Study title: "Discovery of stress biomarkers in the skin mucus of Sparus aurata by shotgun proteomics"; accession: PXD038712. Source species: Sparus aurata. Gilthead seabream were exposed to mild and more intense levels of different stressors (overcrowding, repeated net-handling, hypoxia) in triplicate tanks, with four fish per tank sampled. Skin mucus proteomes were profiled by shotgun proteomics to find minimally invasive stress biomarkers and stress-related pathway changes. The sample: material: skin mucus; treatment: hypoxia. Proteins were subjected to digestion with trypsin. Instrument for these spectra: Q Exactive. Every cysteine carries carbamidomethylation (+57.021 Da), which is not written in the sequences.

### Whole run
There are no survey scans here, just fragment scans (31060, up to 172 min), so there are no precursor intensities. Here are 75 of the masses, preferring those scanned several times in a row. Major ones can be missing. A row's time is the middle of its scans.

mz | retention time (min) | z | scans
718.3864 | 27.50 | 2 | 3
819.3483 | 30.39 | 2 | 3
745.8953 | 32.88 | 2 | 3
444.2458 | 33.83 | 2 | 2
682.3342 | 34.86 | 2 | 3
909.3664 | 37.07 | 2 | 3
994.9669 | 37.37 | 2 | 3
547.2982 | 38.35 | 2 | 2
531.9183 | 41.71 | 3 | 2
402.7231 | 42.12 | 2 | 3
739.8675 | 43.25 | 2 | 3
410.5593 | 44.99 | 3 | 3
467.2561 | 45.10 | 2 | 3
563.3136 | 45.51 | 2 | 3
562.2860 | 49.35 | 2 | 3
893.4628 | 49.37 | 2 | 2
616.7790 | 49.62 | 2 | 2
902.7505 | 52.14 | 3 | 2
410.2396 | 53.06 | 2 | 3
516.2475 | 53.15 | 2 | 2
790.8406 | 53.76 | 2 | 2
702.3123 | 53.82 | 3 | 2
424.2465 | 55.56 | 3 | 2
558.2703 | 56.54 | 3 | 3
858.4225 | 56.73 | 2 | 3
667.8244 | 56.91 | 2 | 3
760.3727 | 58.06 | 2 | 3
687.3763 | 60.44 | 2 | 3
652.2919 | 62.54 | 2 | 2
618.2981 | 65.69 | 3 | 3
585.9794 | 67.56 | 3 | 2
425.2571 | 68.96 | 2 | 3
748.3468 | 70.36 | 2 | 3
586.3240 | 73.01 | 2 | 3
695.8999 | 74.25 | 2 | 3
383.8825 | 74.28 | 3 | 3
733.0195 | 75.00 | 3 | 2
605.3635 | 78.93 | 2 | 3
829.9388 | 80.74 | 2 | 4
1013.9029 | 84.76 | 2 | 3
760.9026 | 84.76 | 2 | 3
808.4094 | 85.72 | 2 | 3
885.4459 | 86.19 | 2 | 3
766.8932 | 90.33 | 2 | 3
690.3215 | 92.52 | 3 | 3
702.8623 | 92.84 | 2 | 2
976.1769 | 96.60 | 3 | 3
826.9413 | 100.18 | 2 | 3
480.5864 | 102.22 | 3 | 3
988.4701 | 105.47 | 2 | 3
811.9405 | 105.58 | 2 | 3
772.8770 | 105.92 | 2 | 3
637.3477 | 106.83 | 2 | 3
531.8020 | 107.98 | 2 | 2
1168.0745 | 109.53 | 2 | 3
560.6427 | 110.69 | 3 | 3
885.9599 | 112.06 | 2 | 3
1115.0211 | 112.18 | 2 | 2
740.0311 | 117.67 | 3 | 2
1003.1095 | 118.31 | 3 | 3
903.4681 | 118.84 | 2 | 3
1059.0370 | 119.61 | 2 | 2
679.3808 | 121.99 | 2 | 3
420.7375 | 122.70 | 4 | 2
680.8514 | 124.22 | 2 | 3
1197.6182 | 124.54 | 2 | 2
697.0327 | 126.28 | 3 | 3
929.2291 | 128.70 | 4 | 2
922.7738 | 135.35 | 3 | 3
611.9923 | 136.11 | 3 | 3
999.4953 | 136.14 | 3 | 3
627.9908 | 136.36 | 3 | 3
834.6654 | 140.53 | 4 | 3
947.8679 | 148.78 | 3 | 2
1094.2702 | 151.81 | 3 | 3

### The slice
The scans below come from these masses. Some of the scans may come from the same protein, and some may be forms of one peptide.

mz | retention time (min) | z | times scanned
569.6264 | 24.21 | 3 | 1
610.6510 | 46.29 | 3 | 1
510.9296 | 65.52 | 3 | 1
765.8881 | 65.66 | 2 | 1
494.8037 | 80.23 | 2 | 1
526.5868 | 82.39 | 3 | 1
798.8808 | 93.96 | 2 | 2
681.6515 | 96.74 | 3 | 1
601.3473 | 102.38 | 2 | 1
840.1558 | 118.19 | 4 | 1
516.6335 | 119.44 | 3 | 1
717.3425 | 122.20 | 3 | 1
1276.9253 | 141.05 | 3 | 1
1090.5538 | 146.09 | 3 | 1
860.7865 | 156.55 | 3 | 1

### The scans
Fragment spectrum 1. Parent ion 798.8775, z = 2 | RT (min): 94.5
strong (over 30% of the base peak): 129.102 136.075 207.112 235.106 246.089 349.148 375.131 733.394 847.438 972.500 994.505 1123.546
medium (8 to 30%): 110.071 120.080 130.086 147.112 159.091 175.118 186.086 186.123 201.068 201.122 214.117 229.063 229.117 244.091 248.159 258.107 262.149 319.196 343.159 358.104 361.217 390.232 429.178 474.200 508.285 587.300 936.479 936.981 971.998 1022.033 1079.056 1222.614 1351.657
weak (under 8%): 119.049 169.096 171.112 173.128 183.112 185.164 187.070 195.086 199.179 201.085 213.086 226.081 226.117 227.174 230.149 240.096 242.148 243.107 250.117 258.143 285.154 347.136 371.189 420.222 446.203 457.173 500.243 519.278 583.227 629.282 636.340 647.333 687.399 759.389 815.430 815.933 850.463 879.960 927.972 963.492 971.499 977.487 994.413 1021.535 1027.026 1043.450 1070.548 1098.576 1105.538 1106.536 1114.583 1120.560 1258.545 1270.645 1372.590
What each peak is: 120.080 imm F, 175.118 y1, 229.063 b2-NH3, 246.089 b2, 262.149 y2, 343.159 int NEV, 347.136 a3, 358.104 b3-NH3, 361.217 y3, 375.131 b3, 446.203 a4, 457.173 b4-NH3, 474.200 b4, 508.285 y4, 636.340 y5, 733.394 y6, 847.438 y7, 977.487 y8-NH3, 994.505 y8, 1105.538 y9-H2O, 1106.536 y9-H2O M+1, 1123.546 y9, 1222.614 y10, 1351.657 y11
Likeliest peptide: MNEVEFNPQFVSR
Confidence: 0.99
Next best: nothing close
Source protein: Multifunctional methyltransferase subunit TRM112-like protein (TRMT112, A0A671XIG0)

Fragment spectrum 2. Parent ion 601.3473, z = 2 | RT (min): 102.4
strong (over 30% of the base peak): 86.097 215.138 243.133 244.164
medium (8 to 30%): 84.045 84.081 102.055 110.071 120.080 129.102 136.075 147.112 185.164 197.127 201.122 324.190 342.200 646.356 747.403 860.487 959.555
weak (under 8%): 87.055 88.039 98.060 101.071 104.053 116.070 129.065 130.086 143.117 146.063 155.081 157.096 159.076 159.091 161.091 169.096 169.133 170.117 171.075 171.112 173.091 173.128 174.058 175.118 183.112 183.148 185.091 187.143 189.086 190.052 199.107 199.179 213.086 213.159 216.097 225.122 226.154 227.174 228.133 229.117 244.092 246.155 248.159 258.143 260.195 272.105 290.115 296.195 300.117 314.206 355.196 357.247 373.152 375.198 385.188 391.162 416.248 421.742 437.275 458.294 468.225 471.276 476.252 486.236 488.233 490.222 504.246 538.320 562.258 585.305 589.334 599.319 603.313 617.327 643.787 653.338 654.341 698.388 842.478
What each peak is: 84.045 imm E-H2O, 84.081 imm K-NH3, 86.097 imm L/I, 102.055 a1, 104.053 imm M, 129.102 y1-H2O, 130.086 y1-NH3, 147.112 y1, 159.076 int TG, 185.164 int IV-CO, 213.159 int IV, 215.138 a2, 225.122 b2-H2O, 226.154 y2-H2O, 243.133 b2, 244.164 y2, 272.105 int TGM-H2O, 290.115 int TGM, 314.206 a3, 324.190 b3-H2O, 342.200 b3, 357.247 y3, 391.162 int TGMT, 421.742 y8-H2O^2+, 437.275 b4-H2O, 458.294 y4, 471.276 y9-H2O^2+, 538.320 b5-H2O, 589.334 y5, 646.356 y6, 747.403 y7, 842.478 y8-H2O, 860.487 y8, 959.555 y9
Likeliest peptide: EIVLTGMTLPK
Confidence: 0.99
Next best: nothing close
Source protein: Cytoplasmic dynein 1 heavy chain 1 (DYNC1H1, A0A671V6I0)

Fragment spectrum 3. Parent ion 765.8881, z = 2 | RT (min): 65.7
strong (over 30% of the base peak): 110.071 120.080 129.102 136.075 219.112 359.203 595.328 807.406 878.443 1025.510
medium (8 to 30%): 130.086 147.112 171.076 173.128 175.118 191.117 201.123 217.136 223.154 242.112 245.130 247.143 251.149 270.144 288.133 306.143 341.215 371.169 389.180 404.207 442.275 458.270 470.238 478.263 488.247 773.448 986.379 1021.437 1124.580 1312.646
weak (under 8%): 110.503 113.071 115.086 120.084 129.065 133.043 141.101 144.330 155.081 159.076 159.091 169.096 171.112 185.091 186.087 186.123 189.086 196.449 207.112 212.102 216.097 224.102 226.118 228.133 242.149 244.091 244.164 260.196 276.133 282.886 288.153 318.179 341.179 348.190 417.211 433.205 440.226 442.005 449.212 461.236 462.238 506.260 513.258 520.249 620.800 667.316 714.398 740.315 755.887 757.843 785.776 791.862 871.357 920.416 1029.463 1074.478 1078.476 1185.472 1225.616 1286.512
What each peak is: 110.071 imm H, 120.080 imm F, 141.101 int AP-CO, 159.076 int AS, 169.096 int AP, 171.076 int ST-H2O, 173.128 int TV-CO, 175.118 y1, 185.091 int PS, 189.086 int ST, 191.117 a2, 201.123 int TV, 219.112 b2, 247.143 int VF, 270.144 int STV-H2O, 288.133 b3-H2O, 288.153 int STV, 306.143 b3, 318.179 int VFA, 348.190 int TVF, 359.203 y3, 389.180 b4-H2O, 404.207 y7^2+, 449.212 int PDHV, 458.270 y4, 478.263 a5, 488.247 b5-H2O, 506.260 b5, 513.258 y9^2+, 595.328 y5, 807.406 y7, 878.443 y8, 1025.510 y9, 1124.580 y10, 1225.616 y11, 1312.646 y12
Likeliest peptide: FASTVFAPDHVPSR
Confidence: 0.99
Next best: nothing close
Source protein: Ecm29 proteasome adaptor and scaffold (ECPAS, A0A671YKB3)
Apparently also in the isolation window: MLTAQDMSYDEAR [z=2] - 245.130 b2, 740.315 y6, 871.357 y7, 986.379 y8, 1185.472 y10

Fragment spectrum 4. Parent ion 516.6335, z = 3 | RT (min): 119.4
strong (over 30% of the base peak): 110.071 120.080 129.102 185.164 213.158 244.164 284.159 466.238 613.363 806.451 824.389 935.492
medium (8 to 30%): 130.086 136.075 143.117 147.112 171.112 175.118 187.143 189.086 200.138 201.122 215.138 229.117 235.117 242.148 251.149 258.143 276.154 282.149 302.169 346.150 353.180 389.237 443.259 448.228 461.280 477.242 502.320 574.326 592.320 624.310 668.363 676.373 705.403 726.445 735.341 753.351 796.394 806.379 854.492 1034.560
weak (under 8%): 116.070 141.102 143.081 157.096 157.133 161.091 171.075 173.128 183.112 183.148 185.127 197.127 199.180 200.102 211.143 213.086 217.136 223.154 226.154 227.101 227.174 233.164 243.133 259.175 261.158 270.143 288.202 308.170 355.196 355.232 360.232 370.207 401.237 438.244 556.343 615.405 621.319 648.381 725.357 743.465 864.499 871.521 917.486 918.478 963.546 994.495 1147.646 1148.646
What each peak is: 175.118 y1, 185.164 a2, 213.158 b2, 284.159 int STL-H2O, 302.169 int STL, 360.232 y3, 401.237 b4, 461.280 y4, 574.326 y10^2+, 592.320 y5, 668.363 y12^2+, 705.403 y6, 806.451 y7, 917.486 y8-H2O, 935.492 y8, 1034.560 y9, 1147.646 y10, 1148.646 y10 M+1
Likeliest peptide: LVSTLVETLMTGKR
Confidence: 0.99
Next best: nothing close
Source protein: Ecm29 proteasome adaptor and scaffold (ECPAS, A0A671YKB3)

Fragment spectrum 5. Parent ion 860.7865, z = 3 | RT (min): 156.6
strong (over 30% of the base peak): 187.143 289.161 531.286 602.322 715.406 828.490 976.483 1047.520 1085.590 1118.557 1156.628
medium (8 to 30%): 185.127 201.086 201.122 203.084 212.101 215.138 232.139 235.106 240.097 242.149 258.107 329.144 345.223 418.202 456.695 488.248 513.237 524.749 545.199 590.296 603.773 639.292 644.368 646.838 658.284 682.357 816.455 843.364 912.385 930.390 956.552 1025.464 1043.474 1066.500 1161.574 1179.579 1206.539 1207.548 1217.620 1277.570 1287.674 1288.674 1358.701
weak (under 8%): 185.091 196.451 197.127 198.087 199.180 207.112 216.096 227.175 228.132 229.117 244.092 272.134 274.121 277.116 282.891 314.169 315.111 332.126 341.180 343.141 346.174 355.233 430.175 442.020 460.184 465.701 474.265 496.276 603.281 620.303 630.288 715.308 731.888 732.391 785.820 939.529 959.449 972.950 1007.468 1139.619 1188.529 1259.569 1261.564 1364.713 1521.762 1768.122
What each peak is: 187.143 a2, 197.127 b2-H2O, 215.138 b2, 232.139 y2, 242.149 int AVA, 341.180 b4-H2O, 345.223 y3, 355.233 int LAVA, 474.265 y4, 488.248 b5-H2O, 531.286 y5, 644.368 y6, 715.406 y7, 816.455 y8, 959.449 y9-NH3, 976.483 y9, 1047.520 y10, 1066.500 b11, 1118.557 y11, 1161.574 b12-H2O, 1179.579 b12, 1217.620 y12
Likeliest peptide: TIGSFLDSSSALLAVAACTALGEIGR
Confidence: 0.99
Next best: nothing close
Source protein: Ecm29 proteasome adaptor and scaffold (ECPAS, A0A671YKB3)

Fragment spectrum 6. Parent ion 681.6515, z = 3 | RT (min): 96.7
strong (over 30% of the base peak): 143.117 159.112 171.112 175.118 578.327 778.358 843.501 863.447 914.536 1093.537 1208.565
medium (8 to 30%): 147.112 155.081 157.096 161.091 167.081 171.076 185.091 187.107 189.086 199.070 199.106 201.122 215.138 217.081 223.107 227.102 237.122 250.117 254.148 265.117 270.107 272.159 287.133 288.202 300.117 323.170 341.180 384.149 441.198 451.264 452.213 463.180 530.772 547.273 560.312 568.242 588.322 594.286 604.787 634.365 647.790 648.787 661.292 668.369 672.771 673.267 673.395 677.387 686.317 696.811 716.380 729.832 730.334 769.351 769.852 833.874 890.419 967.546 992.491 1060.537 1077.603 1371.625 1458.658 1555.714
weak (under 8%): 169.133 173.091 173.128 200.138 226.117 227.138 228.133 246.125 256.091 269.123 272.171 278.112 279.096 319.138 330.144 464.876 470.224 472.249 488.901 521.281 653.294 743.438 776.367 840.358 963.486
What each peak is: 143.117 a2, 157.096 int PS-CO, 161.091 int TS-CO, 167.081 int PS-H2O, 171.076 int TS-H2O, 171.112 b2, 175.118 y1, 185.091 int PS, 189.086 int TS, 199.070 int SE-H2O, 199.106 int EP-CO, 215.138 int IT, 217.081 int SE, 227.102 int EP, 254.148 b3-H2O, 272.159 b3, 279.096 int YD, 288.202 y2, 341.180 b4-H2O, 451.264 y3, 463.180 int PSYD, 470.224 b5-H2O, 547.273 y8^2+, 588.322 y4, 604.787 y9^2+, 686.317 y10^2+, 716.380 y5, 729.832 y11^2+, 730.334 y11^2+ M+1, 769.351 y12-H2O^2+, 769.852 y12-NH3^2+, 778.358 y12^2+, 833.874 y13-H2O^2+, 863.447 y6, 992.491 y7, 1093.537 y8, 1208.565 y9, 1371.625 y10, 1458.658 y11, 1555.714 y12
Likeliest peptide: GITSEPSYDTEFQHYLR
Confidence: 0.99
Next best: nothing close
Source protein: Cytoplasmic dynein 1 heavy chain 1 (DYNC1H1, A0A671V6I0)

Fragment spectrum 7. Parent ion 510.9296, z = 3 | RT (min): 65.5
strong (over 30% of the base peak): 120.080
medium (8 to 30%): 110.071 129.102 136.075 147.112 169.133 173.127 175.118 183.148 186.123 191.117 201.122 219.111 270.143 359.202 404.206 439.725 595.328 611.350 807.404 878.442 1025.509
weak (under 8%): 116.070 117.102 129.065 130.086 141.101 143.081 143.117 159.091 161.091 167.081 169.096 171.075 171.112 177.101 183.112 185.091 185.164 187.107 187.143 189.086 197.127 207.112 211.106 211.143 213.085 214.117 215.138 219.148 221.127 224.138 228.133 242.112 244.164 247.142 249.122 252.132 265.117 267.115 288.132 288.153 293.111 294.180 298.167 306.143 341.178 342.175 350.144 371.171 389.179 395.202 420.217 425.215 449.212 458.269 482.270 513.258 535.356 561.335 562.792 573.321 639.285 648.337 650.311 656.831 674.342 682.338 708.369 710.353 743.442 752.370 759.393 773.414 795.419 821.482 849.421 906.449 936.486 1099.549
Same neutral mass as scan 3, at another charge and at about the same time. Recurring here: scan 3's y3, y4, y5, y7, y7^2+, y8, y9 and y9^2+.
What each peak is: 110.071 imm H, 120.080 imm F, 141.101 int AP-CO, 161.091 int ST-CO, 167.081 int PS-H2O, 169.096 int AP, 169.133 int VP-CO, 171.075 int ST-H2O, 173.127 int TV-CO, 175.118 y1, 183.112 int TV-H2O, 185.091 int PS, 189.086 int ST, 191.117 a2, 197.127 int VP, 201.122 int TV, 213.085 int PD, 219.111 b2, 219.148 int VF-CO, 221.127 y4-NH3^2+, 247.142 int VF, 270.143 int STV-H2O, 288.132 b3-H2O, 288.153 int STV, 298.167 y5^2+, 306.143 b3, 342.175 y3-NH3, 350.144 int PDH, 359.202 y3, 389.179 b4-H2O, 395.202 y7-H2O^2+, 404.206 y7^2+, 439.725 y8^2+, 449.212 int PDHV, 458.269 y4, 513.258 y9^2+, 562.792 y10^2+, 595.328 y5, 656.831 y12^2+, 710.353 y6, 807.404 y7, 878.442 y8, 1025.509 y9
Likeliest peptide: FASTVFAPDHVPSR
Confidence: 0.99
Next best: nothing close
Source protein: Ecm29 proteasome adaptor and scaffold (ECPAS, A0A671YKB3)

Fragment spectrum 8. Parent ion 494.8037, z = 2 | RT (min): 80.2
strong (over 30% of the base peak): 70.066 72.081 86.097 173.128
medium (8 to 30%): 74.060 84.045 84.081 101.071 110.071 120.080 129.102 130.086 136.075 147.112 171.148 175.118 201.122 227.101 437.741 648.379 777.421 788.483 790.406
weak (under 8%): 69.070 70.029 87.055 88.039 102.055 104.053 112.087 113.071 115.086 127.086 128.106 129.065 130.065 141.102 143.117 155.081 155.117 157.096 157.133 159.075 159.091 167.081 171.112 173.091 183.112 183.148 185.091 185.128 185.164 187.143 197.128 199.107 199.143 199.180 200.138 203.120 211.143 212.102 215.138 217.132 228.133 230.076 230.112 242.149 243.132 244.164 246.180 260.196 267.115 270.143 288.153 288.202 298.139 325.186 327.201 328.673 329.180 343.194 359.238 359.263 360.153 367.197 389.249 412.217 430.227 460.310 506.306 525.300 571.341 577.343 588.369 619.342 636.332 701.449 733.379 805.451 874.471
What each peak is: 72.081 imm V, 74.060 imm T, 84.045 imm Q-NH3, 84.081 imm K-NH3, 86.097 imm L/I, 101.071 imm Q, 129.102 y1-H2O, 130.086 y1-NH3, 147.112 y1, 173.128 a2, 183.112 b2-H2O, 187.143 int TL-CO, 197.128 int TL-H2O, 201.122 b2, 212.102 int QT-H2O, 215.138 int TL, 230.112 int QT, 242.149 int IQ, 246.180 y2, 270.143 b3-H2O, 288.153 b3, 325.186 int IQT-H2O, 329.180 int SIQ, 343.194 int IQT, 359.263 y3, 430.227 int SIQT, 460.310 y4, 571.341 y5-NH3, 588.369 y5, 701.449 y6, 788.483 y7
Likeliest peptide: SLSIQTLVK
Confidence: 0.99
Next best: nothing close
Source protein: Ecm29 proteasome adaptor and scaffold (ECPAS, A0A671YKB3)
Apparently also in the isolation window: VQVYTTGPGEFGVK [z=3] - 228.133 b2, 327.201 b3, 636.332 y6, 733.379 y7, 790.406 y8

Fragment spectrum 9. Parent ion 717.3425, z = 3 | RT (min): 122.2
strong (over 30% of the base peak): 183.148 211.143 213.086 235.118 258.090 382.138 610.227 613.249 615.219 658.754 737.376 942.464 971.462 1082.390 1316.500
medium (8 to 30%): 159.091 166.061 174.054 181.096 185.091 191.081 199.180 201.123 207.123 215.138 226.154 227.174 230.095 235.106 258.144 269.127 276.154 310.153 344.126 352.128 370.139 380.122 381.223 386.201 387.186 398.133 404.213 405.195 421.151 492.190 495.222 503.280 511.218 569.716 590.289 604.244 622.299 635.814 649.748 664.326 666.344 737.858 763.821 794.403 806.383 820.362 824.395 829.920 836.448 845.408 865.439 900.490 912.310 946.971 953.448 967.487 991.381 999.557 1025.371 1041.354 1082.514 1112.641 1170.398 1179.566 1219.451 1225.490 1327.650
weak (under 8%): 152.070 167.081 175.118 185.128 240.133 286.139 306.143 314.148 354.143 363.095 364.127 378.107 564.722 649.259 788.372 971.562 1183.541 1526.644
What each peak is: 258.144 y2-H2O, 276.154 y2, 386.201 y3-H2O, 387.186 y3-NH3, 404.213 y3, 503.280 y4, 590.289 y10^2+, 622.299 b6-H2O, 666.344 y5, 806.383 b8-H2O, 824.395 b8, 836.448 y7, 953.448 b9-H2O, 967.487 y8, 971.462 b9, 1082.514 y9, 1179.566 y10, 1183.541 b11
Likeliest peptide: EGPKPMPSFPDMVAYVQEK
Confidence: 0.90
Next best: nothing close
Source protein: Ecm29 proteasome adaptor and scaffold (ECPAS, A0A671YKB3)

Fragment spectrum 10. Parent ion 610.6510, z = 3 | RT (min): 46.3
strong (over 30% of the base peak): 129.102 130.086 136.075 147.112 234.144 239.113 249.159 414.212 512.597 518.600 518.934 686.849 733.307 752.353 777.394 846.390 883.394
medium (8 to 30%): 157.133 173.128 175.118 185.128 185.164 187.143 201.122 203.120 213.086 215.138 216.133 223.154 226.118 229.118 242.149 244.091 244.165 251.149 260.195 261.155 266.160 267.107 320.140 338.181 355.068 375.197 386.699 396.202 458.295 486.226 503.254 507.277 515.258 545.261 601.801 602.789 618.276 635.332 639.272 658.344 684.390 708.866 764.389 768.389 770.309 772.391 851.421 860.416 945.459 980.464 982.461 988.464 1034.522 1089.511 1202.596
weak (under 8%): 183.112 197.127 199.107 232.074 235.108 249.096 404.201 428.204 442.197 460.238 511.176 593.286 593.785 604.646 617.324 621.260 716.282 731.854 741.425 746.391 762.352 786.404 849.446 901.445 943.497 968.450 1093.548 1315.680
What each peak is: 129.102 y1-H2O, 130.086 y1-NH3, 136.075 imm Y, 147.112 y1, 216.133 y2-H2O, 234.144 y2, 249.159 a2, 386.699 y7^2+, 396.202 b3-H2O, 414.212 b3, 486.226 y9-NH3^2+, 507.277 y5, 515.258 b4, 518.600 y14^3+, 518.934 y14^3+ M+1, 545.261 y10^2+, 593.286 y11-NH3^2+, 593.785 y11-NH3^2+ M+1, 601.801 y11^2+, 604.646 precursor-H2O^3+, 617.324 y6-H2O, 635.332 y6, 658.344 y12^2+, 708.866 y13^2+, 741.425 b6, 768.389 y14-H2O^2+, 772.391 y7, 777.394 y14^2+, 988.464 y9, 1089.511 y10, 1202.596 y11, 1315.680 y12
Likeliest peptide: YIHTLLTSEHQSSVSK
Confidence: 0.99
Next best: nothing close
Source protein: Ecm29 proteasome adaptor and scaffold (ECPAS, A0A671YKB3)
Apparently also in the isolation window: KHEEDIMVLDDQNNK [z=3] - 261.155 y2, 266.160 b2, 375.197 y3, 503.254 y4, 639.272 b5, 733.307 y6, 752.353 b6, 846.390 y7, 883.394 b7, 945.459 y8, 982.461 b8

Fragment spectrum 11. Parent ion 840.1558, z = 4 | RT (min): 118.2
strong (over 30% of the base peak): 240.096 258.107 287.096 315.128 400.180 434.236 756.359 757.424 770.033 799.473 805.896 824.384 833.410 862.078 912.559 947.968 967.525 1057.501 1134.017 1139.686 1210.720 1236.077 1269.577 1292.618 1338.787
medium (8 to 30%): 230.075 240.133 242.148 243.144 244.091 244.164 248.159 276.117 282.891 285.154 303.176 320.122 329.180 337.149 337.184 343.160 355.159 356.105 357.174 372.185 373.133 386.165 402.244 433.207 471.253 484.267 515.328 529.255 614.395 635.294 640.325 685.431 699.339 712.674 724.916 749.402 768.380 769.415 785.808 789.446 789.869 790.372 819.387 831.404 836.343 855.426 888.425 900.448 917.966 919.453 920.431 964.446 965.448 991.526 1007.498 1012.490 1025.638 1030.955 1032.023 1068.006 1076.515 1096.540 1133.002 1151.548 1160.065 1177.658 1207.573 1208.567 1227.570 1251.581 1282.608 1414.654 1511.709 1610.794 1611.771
What each peak is: 248.159 y2, 258.107 b3-H2O, 276.117 b3, 285.154 int GQV, 287.096 int GND, 315.128 int QEG, 320.122 int GFD, 343.160 int NDI, 357.174 b4-H2O, 373.133 int DQE, 386.165 int VGND, 400.180 int GNDI, 433.207 int LGFD, 434.236 y3, 529.255 y10^2+, 635.294 y12^2+, 699.339 y13^2+, 756.359 y14^2+, 805.896 y15^2+, 824.384 y23^3+, 833.410 y8, 855.426 y16^2+, 862.078 y24^3+, 919.453 y17^2+, 947.968 y18^2+, 1012.490 y19^2+, 1057.501 y10, 1068.006 y20-NH3^2+, 1076.515 y20^2+, 1134.017 y21^2+, 1207.573 y22^2+, 1227.570 y23-NH3^2+, 1236.077 y23^2+, 1251.581 y12-H2O, 1269.577 y12, 1282.608 b25-H2O^2+, 1292.618 y24^2+, 1511.709 y14, 1610.794 y15
Likeliest peptide: TSSVGNDILGFDQEGQVVNKPDSHGGGLDWTK
Confidence: 0.99
Next best: nothing close
Source protein: GTP-binding protein 1 (GTPBP1, A0A671U4U4)

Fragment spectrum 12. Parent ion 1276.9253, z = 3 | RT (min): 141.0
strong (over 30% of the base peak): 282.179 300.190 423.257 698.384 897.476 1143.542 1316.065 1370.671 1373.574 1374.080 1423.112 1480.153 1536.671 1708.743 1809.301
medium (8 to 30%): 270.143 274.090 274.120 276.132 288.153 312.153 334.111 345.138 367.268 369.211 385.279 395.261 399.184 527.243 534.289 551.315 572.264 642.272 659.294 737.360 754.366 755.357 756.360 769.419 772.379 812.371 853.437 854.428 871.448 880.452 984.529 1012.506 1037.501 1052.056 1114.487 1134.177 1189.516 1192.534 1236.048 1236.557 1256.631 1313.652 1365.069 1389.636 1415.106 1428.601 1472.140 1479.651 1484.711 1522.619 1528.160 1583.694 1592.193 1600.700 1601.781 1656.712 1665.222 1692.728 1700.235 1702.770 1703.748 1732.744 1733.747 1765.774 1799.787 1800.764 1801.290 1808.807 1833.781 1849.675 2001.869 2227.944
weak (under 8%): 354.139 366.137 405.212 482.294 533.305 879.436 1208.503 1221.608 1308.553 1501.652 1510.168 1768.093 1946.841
What each peak is: 270.143 int SLS-H2O, 276.132 int FQ, 282.179 b3-H2O, 288.153 int SLS, 300.190 b3, 345.138 int SEQ, 395.261 b4-H2O, 405.212 int QYI, 423.257 y3, 482.294 b5-H2O, 533.305 y4-H2O, 534.289 y4-NH3, 551.315 y4, 698.384 y5, 769.419 y6, 853.437 b8-H2O, 854.428 b8-NH3, 871.448 b8, 880.452 y7-NH3, 897.476 y7, 984.529 b9, 1012.506 y8, 1114.487 y20^2+, 1143.542 y9, 1192.534 y21^2+, 1236.048 y22^2+, 1236.557 y22^2+ M+1, 1256.631 y10, 1313.652 y11, 1316.065 y23^2+, 1365.069 y24-NH3^2+, 1370.671 y12, 1373.574 y24^2+, 1374.080 y24^2+ M+1, 1423.112 y25^2+, 1479.651 y26^2+, 1480.153 y26^2+ M+1, 1484.711 y13, 1528.160 y27-NH3^2+, 1536.671 y27^2+, 1592.193 y28-NH3^2+, 1600.700 y28^2+, 1601.781 b14, 1656.712 y29-NH3^2+, 1665.222 y29^2+, 1700.235 y30-NH3^2+, 1703.748 b31^2+, 1708.743 y30^2+, 1799.787 y32-H2O^2+, 1808.807 y32^2+, 1809.301 y32^2+ M+1, 2001.869 y18, 2227.944 y20
Likeliest peptide: LVSLSEQNLVDCSRPEGNEGCNGGLMDQAFQYIK
Confidence: 0.99
Next best: nothing close
Source protein: Cathepsin L (CTSL, A0A2R2YUM7)

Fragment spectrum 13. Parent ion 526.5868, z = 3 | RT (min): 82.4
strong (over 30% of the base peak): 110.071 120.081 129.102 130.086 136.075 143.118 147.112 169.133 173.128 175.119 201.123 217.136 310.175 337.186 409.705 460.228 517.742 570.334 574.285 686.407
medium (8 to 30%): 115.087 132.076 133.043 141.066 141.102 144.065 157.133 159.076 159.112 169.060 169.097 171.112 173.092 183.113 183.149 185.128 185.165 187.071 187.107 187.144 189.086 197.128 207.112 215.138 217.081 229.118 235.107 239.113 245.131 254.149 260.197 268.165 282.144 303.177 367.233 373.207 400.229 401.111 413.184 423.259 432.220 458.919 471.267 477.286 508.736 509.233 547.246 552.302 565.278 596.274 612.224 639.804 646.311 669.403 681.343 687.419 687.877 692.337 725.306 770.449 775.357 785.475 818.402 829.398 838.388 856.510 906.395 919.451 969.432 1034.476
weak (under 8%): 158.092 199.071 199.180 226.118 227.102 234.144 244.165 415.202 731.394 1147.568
What each peak is: 110.071 imm H, 129.102 y1-H2O, 130.086 y1-NH3, 136.075 imm Y, 147.112 y1, 159.076 a2, 169.060 b2-H2O, 187.071 b2, 282.144 b3-H2O, 310.175 y2, 409.705 y6^2+, 413.184 b4-H2O, 423.259 y3, 460.228 y7^2+, 508.736 y8-H2O^2+, 509.233 y8-NH3^2+, 517.742 y8^2+, 552.302 y4, 565.278 y9-H2O^2+, 574.285 y9^2+, 639.804 y10^2+, 681.343 y5, 818.402 y6, 919.451 y7, 1034.476 y8, 1147.568 y9
Likeliest peptide: EGLMLDTHEELYK
Confidence: 0.99
Next best: nothing close
Source protein: Cytoplasmic dynein 1 heavy chain 1 (DYNC1H1, A0A671V6I0)

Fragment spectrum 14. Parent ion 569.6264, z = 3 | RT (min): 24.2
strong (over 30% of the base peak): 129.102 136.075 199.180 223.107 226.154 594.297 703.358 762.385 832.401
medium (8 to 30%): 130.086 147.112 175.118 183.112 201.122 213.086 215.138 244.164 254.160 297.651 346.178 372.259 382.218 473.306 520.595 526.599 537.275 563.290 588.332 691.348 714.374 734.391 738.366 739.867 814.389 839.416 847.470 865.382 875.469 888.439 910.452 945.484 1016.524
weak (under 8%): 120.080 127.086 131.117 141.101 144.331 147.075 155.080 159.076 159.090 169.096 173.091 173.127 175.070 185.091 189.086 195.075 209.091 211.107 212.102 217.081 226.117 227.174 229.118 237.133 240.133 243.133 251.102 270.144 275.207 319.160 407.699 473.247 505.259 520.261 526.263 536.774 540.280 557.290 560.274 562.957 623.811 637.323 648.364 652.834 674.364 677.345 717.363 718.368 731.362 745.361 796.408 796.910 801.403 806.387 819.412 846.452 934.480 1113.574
What each peak is: 129.102 y1-H2O, 130.086 y1-NH3, 141.101 int PA-CO, 147.112 y1, 169.096 int PA, 185.091 int PD-CO, 189.086 int DT-CO, 213.086 int PD, 215.138 int LE-CO, 217.081 int DT, 226.117 int PQ, 226.154 int PK, 237.133 b2-NH3, 243.133 int LE, 254.160 b2, 275.207 y2, 297.651 b5^2+, 346.178 b6^2+, 372.259 y3, 382.218 b3, 407.699 y7-H2O^2+, 473.247 y8^2+, 473.306 y4, 557.290 y10^2+, 560.274 b10^2+, 588.332 y5, 594.297 b5, 691.348 b6, 703.358 y6, 734.391 a7, 745.361 b7-NH3, 762.385 b7, 814.389 y7-H2O, 832.401 y7, 847.470 a8, 875.469 b8, 945.484 y8, 1016.524 y9, 1113.574 y10
Likeliest peptide: RPQPDPALEDDTPKK
Confidence: 0.99
Next best: nothing close
Source protein: Uncharacterized protein (LOC115573300, A0A671X5H1)
Apparently also in the isolation window: EVATTEM(+15.99)TLK [z=2] - 229.118 b2, 637.323 y5, 738.366 y6, 839.416 y7, 910.452 y8

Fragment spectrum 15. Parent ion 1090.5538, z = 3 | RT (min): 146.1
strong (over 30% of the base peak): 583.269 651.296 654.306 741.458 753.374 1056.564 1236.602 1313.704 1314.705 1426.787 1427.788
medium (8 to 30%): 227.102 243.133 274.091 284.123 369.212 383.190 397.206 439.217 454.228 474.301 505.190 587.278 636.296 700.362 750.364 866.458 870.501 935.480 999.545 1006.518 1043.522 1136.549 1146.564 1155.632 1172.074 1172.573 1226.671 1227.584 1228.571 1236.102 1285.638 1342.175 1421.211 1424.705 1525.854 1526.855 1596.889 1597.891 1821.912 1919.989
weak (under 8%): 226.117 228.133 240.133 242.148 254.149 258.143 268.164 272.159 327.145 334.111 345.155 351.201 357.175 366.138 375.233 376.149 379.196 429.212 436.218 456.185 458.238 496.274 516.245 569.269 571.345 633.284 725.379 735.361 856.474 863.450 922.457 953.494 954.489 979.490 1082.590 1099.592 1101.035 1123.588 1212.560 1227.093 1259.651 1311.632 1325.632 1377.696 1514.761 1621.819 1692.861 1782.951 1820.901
What each peak is: 243.133 b2, 254.149 int SAL-H2O, 258.143 y2-H2O, 268.164 int LPG, 272.159 int SAL, 284.123 int PGE, 327.145 int WSA-H2O, 345.155 int WSA, 357.175 int QDL, 376.149 int PDY, 383.190 int DLPG, 397.206 int LPGE, 429.212 b3, 439.217 y3, 454.228 int QDLP, 458.238 int WSAL, 496.274 int PGELV, 505.190 int PDYE, 516.245 b4, 569.269 b5-H2O, 587.278 b5, 633.284 y5-H2O, 651.296 y5, 700.362 b6, 750.364 y6, 863.450 y7, 922.457 y16^2+, 1043.522 y18^2+, 1101.035 y19^2+, 1136.549 y20^2+, 1146.564 y10, 1172.074 y21^2+, 1172.573 y21^2+ M+1, 1227.093 y22-H2O^2+, 1227.584 y22-NH3^2+, 1236.102 y22^2+, 1236.602 y22^2+ M+1, 1259.651 y11, 1285.638 y23^2+, 1342.175 y24^2+, 1377.696 y25^2+, 1421.211 y26^2+
Likeliest peptide: LEWSALVQAADELGQRQDLPGELVPDYEK
Confidence: 0.99
Next best: nothing close
Source protein: Multifunctional methyltransferase subunit TRM112-like protein (TRMT112, A0A671XIG0)

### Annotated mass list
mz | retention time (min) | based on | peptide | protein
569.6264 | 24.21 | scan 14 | RPQPDPALEDDTPKK | Uncharacterized protein (A0A671X5H1)
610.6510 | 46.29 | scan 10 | YIHTLLTSEHQSSVSK | ECPAS
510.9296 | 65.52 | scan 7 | FASTVFAPDHVPSR | ECPAS
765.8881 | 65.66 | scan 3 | FASTVFAPDHVPSR | ECPAS
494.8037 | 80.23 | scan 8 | SLSIQTLVK | ECPAS
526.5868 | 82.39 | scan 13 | EGLMLDTHEELYK | DYNC1H1
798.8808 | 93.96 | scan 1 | MNEVEFNPQFVSR | TRMT112
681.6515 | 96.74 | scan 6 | GITSEPSYDTEFQHYLR | DYNC1H1
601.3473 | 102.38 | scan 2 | EIVLTGMTLPK | DYNC1H1
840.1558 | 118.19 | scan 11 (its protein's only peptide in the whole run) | TSSVGNDILGFDQEGQVVNKPDSHGGGLDWTK | GTPBP1 (rests on one peptide)
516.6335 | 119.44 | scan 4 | LVSTLVETLMTGKR | ECPAS
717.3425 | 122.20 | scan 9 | EGPKPMPSFPDMVAYVQEK | ECPAS
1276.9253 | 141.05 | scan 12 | LVSLSEQNLVDCSRPEGNEGCNGGLMDQAFQYIK | CTSL
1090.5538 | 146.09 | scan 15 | LEWSALVQAADELGQRQDLPGELVPDYEK | TRMT112
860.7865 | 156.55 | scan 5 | TIGSFLDSSSALLAVAACTALGEIGR | ECPAS

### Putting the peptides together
- Scans 1 and 15: 2 peptides of Multifunctional methyltransferase subunit TRM112-like protein (TRMT112, A0A671XIG0). These scans cover residues 31-43 and 48-76 of its 123 residues.
- Scans 2, 6 and 13: 3 peptides of Cytoplasmic dynein 1 heavy chain 1 (DYNC1H1, A0A671V6I0). These scans cover residues 3036-3048, 3890-3906 and 3909-3919 of its 4640 residues.
- Scans 3, 4, 5, 7, 8, 9 and 10: 6 peptides of Ecm29 proteasome adaptor and scaffold (ECPAS, A0A671YKB3). These scans cover residues 498-511, 544-562, 624-639, 793-818, 1020-1033 and 1267-1275 of its 1847 residues.